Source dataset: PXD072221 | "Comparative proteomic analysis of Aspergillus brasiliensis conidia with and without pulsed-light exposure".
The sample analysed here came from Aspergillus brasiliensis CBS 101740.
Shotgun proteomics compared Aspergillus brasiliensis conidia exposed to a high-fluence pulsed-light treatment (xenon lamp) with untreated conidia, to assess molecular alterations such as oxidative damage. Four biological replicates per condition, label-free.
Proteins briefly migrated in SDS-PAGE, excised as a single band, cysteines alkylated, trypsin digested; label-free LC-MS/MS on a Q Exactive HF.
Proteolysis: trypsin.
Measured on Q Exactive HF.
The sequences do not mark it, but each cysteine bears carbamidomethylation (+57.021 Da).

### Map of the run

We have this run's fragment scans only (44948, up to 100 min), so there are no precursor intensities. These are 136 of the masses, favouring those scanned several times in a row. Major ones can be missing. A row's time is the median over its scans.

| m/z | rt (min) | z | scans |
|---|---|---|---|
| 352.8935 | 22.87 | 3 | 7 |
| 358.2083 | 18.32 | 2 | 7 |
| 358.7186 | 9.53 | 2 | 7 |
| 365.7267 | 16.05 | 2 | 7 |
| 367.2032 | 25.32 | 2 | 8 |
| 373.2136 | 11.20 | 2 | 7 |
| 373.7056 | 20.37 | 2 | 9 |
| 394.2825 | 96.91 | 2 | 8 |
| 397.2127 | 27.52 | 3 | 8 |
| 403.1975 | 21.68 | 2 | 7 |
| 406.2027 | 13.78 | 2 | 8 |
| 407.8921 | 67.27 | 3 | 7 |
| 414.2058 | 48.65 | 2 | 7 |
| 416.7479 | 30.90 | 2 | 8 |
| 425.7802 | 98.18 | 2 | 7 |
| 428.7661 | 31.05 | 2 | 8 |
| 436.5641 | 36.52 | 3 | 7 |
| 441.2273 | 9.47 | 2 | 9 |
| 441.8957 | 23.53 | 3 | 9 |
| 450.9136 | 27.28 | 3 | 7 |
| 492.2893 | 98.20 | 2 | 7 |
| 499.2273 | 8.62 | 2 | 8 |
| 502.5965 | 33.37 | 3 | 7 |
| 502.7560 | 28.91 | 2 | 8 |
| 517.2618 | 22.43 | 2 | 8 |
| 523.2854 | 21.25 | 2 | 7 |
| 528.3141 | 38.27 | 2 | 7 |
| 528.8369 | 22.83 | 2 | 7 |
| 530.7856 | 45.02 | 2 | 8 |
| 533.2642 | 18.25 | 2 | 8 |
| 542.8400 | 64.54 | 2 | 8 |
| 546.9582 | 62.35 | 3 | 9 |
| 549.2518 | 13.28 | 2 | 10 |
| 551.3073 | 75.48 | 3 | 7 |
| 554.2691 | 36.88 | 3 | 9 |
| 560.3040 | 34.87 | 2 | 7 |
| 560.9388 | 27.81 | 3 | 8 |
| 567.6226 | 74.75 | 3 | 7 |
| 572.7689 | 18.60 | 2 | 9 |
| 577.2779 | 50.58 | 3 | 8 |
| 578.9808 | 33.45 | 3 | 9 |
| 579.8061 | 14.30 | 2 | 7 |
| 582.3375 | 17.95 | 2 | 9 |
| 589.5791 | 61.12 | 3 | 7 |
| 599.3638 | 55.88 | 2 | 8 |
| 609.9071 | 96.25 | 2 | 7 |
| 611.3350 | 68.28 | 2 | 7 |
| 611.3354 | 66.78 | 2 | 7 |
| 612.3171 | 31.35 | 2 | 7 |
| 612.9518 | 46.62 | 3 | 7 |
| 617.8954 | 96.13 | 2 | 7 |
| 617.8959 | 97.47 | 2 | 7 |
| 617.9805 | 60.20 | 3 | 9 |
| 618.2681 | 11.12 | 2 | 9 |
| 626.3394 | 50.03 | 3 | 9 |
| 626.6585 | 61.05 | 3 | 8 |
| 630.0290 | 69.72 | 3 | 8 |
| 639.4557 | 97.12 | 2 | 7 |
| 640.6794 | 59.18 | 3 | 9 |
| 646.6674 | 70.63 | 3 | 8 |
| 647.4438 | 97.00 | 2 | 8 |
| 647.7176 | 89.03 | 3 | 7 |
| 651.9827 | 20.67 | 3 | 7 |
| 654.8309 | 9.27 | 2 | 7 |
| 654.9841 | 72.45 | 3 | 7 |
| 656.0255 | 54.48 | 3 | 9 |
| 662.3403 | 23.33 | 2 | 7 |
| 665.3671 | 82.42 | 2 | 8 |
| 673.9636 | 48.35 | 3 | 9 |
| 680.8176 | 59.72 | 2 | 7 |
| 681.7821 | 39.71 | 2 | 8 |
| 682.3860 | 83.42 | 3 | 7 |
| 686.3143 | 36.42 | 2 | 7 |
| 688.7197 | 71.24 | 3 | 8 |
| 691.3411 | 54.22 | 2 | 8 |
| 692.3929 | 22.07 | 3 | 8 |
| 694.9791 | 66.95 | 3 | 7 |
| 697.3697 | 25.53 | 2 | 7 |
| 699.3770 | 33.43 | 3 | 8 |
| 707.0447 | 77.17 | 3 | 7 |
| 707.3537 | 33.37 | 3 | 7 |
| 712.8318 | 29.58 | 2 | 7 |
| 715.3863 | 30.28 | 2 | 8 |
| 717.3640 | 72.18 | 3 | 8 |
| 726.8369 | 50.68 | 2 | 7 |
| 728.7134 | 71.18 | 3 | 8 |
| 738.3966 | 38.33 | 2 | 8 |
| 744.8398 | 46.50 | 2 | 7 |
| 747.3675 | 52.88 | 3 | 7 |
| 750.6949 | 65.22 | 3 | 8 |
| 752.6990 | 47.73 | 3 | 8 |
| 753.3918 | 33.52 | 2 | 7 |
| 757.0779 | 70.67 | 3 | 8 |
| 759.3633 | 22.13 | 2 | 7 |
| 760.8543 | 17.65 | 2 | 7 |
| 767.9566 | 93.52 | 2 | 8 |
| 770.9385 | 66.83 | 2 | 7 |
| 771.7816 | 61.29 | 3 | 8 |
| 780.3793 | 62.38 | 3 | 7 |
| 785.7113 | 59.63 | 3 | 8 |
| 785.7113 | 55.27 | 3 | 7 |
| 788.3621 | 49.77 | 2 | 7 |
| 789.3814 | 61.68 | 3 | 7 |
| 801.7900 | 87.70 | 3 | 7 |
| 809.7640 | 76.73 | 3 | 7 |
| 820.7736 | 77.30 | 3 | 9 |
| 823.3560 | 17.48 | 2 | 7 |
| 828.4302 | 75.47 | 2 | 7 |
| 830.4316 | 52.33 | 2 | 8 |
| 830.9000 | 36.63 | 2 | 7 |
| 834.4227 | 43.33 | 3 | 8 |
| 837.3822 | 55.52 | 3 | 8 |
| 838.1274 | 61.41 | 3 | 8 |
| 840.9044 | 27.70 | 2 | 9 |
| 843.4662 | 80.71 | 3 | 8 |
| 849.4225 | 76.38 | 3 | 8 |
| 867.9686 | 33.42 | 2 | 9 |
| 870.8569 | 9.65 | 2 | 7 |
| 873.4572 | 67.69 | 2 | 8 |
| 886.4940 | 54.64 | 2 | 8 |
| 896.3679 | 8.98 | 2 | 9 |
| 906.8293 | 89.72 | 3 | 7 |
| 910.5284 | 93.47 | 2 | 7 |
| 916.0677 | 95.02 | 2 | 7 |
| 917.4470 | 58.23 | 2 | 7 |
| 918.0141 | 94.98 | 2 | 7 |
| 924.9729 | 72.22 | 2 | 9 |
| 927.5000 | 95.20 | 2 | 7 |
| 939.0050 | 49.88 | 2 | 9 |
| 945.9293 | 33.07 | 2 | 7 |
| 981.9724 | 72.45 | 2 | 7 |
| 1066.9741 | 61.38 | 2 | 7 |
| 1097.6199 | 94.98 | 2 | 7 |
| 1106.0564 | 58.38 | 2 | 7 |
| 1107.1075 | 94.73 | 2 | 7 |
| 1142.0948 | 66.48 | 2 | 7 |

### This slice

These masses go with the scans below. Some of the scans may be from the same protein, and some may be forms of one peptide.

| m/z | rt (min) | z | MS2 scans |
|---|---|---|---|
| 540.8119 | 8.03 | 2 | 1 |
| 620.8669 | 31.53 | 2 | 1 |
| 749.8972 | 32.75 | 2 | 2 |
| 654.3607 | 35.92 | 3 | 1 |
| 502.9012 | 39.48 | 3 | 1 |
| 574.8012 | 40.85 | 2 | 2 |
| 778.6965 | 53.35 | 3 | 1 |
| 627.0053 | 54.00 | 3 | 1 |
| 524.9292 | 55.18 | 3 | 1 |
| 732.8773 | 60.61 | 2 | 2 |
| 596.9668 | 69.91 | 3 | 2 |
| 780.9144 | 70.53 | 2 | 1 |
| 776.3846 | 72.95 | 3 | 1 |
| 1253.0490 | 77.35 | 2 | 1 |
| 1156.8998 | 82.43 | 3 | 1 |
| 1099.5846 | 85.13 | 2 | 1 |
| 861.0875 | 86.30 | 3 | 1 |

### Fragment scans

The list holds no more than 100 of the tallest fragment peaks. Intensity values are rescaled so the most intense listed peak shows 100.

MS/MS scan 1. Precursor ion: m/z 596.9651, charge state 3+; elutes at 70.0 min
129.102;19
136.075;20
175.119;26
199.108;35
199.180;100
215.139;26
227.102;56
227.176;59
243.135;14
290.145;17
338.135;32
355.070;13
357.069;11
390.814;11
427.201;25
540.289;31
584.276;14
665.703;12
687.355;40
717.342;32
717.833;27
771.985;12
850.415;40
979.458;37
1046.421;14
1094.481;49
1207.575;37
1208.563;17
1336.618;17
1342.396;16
Assignment: ILEPELDEYFLHDR
Match probability: 0.99
Could also be: nothing close
Peak annotations:
mz,ion
136.075,imm(Y)
175.119,y(1)
199.108,int. EP-CO
199.180,a(2)
215.139,int. LE-CO
227.102,int. EP
227.176,b(2)
243.135,int. LE
290.145,y(2)
427.201,y(3)
540.289,y(4)
687.355,y(5)
717.342,y(11)^2+
850.415,y(6)
979.458,y(7)
1094.481,y(8)
1207.575,y(9)
1336.618,y(10)

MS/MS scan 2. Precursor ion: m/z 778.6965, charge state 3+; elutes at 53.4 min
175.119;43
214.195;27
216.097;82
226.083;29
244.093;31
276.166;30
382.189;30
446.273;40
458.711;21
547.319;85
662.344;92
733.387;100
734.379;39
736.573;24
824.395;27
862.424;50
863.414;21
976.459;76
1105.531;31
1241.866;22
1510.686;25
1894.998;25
Assignment: TNNPFHIFNGSENEADTGITR
Match probability: 0.99
Could also be: nothing close
Peak annotations:
mz,ion
175.119,y(1)
216.097,b(2)
226.083,int. EN-H2O
244.093,int. EN
276.166,y(2)
382.189,int. PFH
446.273,y(4)
547.319,y(5)
662.344,y(6)
733.387,y(7)
824.395,b(7)
862.424,y(8)
976.459,y(9)
1105.531,y(10)
1510.686,y(14)

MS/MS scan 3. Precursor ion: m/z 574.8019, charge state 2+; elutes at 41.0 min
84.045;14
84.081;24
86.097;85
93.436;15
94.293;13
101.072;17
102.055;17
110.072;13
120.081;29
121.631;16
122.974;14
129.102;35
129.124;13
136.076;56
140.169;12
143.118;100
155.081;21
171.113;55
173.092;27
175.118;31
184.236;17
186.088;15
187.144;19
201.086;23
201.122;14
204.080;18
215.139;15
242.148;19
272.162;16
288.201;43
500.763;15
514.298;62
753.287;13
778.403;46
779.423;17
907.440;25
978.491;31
Assignment: GIAETYPELR
Match probability: 0.99
Could also be: nothing close
Peak annotations:
mz,ion
84.045,imm(E-H2O)
86.097,imm(L/I)
102.055,imm(E)
136.076,imm(Y)
143.118,a(2)
171.113,b(2)
173.092,int. AE-CO
175.118,y(1)
201.086,int. AE
242.148,b(3)
288.201,y(2)
514.298,y(4)
778.403,y(6)
907.440,y(7)
978.491,y(8)

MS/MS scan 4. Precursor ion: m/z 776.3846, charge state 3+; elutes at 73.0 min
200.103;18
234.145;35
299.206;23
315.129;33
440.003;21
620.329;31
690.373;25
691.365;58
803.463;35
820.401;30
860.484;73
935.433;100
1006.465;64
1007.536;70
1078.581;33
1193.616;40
Assignment: KGLVEYLGFADQADEAADSLSK
Match probability: 0.99
Could also be: nothing close
Peak annotations:
mz,ion
200.103,int. QA
234.145,y(2)
299.206,b(3)
315.129,int. ADQ
620.329,y(6)
690.373,b(6)
691.365,y(7)
803.463,b(7)
820.401,y(8)
860.484,b(8)
935.433,y(9)
1006.465,y(10)
1007.536,b(9)
1078.581,b(10)
1193.616,b(11)

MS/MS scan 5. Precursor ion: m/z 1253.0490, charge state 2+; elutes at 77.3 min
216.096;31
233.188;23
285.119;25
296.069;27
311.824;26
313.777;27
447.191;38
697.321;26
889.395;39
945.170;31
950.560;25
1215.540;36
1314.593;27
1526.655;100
Assignment: NTSLDPFSDPDVYYGDEDNIAR selected as M+2
Match probability: 0.60
Could also be: other [0.40]
Peak annotations:
mz,ion
216.096,b(2)
285.119,b(3)-H2O
889.395,y(8)
1215.540,y(10)
1314.593,y(11)
1526.655,y(13)

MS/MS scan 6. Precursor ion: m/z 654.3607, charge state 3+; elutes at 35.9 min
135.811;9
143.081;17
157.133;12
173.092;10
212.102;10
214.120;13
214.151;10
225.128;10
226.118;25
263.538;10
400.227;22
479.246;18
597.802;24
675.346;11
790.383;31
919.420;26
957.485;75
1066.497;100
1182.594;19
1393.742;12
Assignment: AAAINKPLPQPNAFQPQR
Match probability: 0.90
Could also be: nothing close
Peak annotations:
mz,ion
143.081,b(2)
214.120,b(3)
400.227,y(3)
479.246,y(8)^2+
675.346,y(5)
957.485,y(8)
1182.594,y(10)

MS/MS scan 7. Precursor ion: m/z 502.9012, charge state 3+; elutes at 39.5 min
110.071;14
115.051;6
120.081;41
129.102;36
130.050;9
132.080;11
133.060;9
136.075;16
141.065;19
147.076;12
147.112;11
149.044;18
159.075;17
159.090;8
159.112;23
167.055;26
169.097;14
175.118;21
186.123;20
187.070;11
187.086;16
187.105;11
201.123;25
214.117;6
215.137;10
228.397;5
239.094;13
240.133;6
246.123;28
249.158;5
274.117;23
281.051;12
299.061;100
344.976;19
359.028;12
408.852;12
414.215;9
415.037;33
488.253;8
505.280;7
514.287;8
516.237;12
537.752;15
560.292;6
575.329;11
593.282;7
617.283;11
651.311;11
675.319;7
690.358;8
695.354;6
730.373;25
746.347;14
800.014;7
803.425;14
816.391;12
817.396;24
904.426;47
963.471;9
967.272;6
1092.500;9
Assignment: ADDIECLDWNKK
Match probability: 0.90
Could also be: nothing close
Peak annotations:
mz,ion
129.102,y(1)-H2O
147.112,y(1)
159.075,a(2)
159.090,imm(W)
187.070,b(2)
537.752,y(8)-H2O^2+
575.329,y(4)
690.358,y(5)
803.425,y(6)
963.471,y(7)
1092.500,y(8)

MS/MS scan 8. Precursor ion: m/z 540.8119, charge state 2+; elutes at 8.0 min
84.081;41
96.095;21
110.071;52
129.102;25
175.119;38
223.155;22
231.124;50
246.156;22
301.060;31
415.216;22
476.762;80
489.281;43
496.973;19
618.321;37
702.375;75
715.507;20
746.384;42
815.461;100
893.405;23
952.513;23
Assignment: KHIVLDEAR
Match probability: 0.99
Could also be: nothing close
Peak annotations:
mz,ion
84.081,imm(K-NH3)
110.071,imm(H)
175.119,y(1)
246.156,y(2)
476.762,y(8)^2+
702.375,y(6)
815.461,y(7)
952.513,y(8)

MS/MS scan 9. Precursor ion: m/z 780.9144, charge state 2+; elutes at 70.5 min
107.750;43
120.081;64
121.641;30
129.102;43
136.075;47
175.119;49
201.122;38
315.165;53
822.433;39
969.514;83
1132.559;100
Assignment: ISNLYFNYALVSR selected as M+1
Match probability: 0.99
Could also be: nothing close
Peak annotations:
mz,ion
120.081,imm(F)
136.075,imm(Y)
175.119,y(1)
201.122,b(2)
315.165,b(3)
822.433,y(7)
969.514,y(8)
1132.559,y(9)

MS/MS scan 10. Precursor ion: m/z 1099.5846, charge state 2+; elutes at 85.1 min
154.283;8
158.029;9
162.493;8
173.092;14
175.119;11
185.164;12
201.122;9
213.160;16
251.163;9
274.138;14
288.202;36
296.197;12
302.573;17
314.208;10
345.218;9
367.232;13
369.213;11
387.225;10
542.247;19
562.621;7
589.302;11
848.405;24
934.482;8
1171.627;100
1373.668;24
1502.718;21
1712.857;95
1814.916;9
Assignment: LVTATPLESDPLICVWDLR
Match probability: 0.99
Could also be: nothing close
Peak annotations:
mz,ion
173.092,int. TA
175.119,y(1)
185.164,a(2)
201.122,int. VT
213.160,b(2)
274.138,int. TAT
288.202,y(2)
296.197,b(3)-H2O
314.208,b(3)
367.232,b(4)-H2O
542.247,int. PLESD
589.302,y(4)
848.405,y(6)
934.482,y(16)-NH3^2+
1171.627,y(9)
1373.668,y(11)
1502.718,y(12)
1712.857,y(14)

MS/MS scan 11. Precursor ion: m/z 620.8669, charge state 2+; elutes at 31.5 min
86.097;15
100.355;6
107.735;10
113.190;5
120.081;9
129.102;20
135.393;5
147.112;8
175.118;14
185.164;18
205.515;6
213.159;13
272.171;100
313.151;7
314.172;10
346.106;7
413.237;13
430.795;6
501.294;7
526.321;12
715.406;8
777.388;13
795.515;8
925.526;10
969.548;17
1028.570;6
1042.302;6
Assignment: VIEALISKDPR
Match probability: 0.99
Could also be: nothing close
Peak annotations:
mz,ion
86.097,imm(L/I)
175.118,y(1)
185.164,a(2)
213.159,b(2)
272.171,y(2)
314.172,int. IEA
413.237,b(4)
526.321,b(5)
715.406,y(6)
1028.570,y(9)

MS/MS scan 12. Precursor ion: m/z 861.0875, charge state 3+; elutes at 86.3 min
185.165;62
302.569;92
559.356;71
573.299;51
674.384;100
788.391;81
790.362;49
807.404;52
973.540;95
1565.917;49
Assignment: AGAVDVDFSNQTCLELWDLALSR selected as M+1
Match probability: 0.60
Could also be: other [0.40]
Peak annotations:
mz,ion
559.356,y(5)
674.384,y(6)
973.540,y(8)

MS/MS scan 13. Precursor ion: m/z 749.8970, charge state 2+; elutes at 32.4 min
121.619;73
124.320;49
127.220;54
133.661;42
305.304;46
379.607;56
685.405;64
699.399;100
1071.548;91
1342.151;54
Assignment: AVSAVAWDPEKPTK
Match probability: 0.60
Could also be: other [0.40]
Peak annotations:
mz,ion
699.399,y(6)
1071.548,y(9)

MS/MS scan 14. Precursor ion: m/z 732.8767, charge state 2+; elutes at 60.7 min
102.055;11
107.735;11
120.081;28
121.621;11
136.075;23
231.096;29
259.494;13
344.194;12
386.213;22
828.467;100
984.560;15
Assignment: TEYSGVPFVVPGGR
Match probability: 0.90
Could also be: nothing close
Peak annotations:
mz,ion
102.055,imm(E)
120.081,imm(F)
136.075,imm(Y)
231.096,b(2)
344.194,int. VPF
386.213,y(4)
828.467,y(8)
984.560,y(10)

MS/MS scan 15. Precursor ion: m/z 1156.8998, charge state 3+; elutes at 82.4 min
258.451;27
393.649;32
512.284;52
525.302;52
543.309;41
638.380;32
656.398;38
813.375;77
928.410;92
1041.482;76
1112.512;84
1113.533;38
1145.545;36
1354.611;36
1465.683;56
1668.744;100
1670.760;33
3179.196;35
Assignment: ISIQTIQNTSTETAQAIADQNQALDGEDFFAK
Match probability: 0.90
Could also be: nothing close
Peak annotations:
mz,ion
512.284,y(4)
525.302,b(5)-H2O
543.309,b(5)
638.380,b(6)-H2O
656.398,b(6)
813.375,y(7)
928.410,y(8)
1041.482,y(9)
1112.512,y(10)
1354.611,y(12)
1668.744,y(15)

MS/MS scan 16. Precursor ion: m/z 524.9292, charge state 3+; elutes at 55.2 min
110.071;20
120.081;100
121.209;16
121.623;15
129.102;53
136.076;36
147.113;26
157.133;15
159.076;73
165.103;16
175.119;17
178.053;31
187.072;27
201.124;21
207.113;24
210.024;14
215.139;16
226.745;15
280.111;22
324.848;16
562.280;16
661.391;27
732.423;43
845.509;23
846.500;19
Assignment: DASFCFLAGSKLEK
Match probability: 0.90
Could also be: nothing close
Peak annotations:
mz,ion
120.081,imm(F)
129.102,y(1)-H2O
147.113,y(1)
159.076,a(2)
187.072,b(2)
661.391,y(6)
732.423,y(7)
845.509,y(8)

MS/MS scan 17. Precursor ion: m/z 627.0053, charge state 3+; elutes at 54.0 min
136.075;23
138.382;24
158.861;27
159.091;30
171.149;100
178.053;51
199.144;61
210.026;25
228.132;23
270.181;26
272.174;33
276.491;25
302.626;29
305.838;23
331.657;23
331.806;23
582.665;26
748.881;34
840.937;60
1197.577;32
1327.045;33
Assignment: VVAIWIEELREHEQK
Match probability: 0.90
Could also be: nothing close
Peak annotations:
mz,ion
159.091,imm(W)
171.149,a(2)
199.144,b(2)
270.181,b(3)
748.881,y(11)^2+
840.937,y(13)^2+
1197.577,y(9)

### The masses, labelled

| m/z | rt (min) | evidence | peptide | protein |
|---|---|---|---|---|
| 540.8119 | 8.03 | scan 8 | KHIVLDEAR | Trehalase (A0A1L9US54) |
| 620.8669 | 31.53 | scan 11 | VIEALISKDPR | Protein transport protein SEC31 (A0A1L9UYA8) |
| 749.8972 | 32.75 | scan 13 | AVSAVAWDPEKPTK (uncertain) | Protein transport protein SEC31 (A0A1L9UYA8), if the peptide is right |
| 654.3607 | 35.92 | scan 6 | AAAINKPLPQPNAFQPQR | Protein transport protein SEC31 (A0A1L9UYA8) |
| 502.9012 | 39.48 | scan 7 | ADDIECLDWNKK | Protein transport protein SEC31 (A0A1L9UYA8) |
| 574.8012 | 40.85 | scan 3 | GIAETYPELR | Trehalase (A0A1L9US54) |
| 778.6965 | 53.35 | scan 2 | TNNPFHIFNGSENEADTGITR | Protein transport protein SEC31 (A0A1L9UYA8) |
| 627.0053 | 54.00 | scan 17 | VVAIWIEELREHEQK | Protein transport protein SEC31 (A0A1L9UYA8) |
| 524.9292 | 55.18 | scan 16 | DASFCFLAGSKLEK | Protein transport protein SEC31 (A0A1L9UYA8) |
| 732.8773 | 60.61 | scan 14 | TEYSGVPFVVPGGR | Trehalase (A0A1L9US54) |
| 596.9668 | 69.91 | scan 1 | ILEPELDEYFLHDR | Trehalase (A0A1L9US54) |
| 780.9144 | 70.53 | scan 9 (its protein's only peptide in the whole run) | ISNLYFNYALVSR selected as M+1 | Endoplasmic reticulum oxidoreductin-1 (A0A1L9UIX7) (rests on one peptide) |
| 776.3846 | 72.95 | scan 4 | KGLVEYLGFADQADEAADSLSK | Protein transport protein SEC31 (A0A1L9UYA8) |
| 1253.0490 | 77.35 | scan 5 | NTSLDPFSDPDVYYGDEDNIAR selected as M+2 (uncertain) | Trehalase (A0A1L9US54), if the peptide is right |
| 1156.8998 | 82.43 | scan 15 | ISIQTIQNTSTETAQAIADQNQALDGEDFFAK | Protein transport protein SEC31 (A0A1L9UYA8) |
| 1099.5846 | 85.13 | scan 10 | LVTATPLESDPLICVWDLR | Protein transport protein SEC31 (A0A1L9UYA8) |
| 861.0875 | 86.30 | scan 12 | AGAVDVDFSNQTCLELWDLALSR selected as M+1 (uncertain) | Protein transport protein SEC31 (A0A1L9UYA8), if the peptide is right |

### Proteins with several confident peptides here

- Scans 1, 3, 8 and 14: 4 peptides of Trehalase (ASPBRDRAFT_120012, A0A1L9US54). These scans cover residues 147-155, 218-227, 267-280 and 433-446 of its 729 residues. Scan 5 may belong here too.
- Scans 2, 4, 6, 7, 10, 11, 15, 16 and 17: 9 peptides of Protein transport protein SEC31 (ASPBRDRAFT_39048, A0A1L9UYA8). These scans cover residues 166-177, 226-244, 325-356, 453-485, 538-558, 676-704 and 816-833 of its 1269 residues. Scans 12 and 13 may belong here too.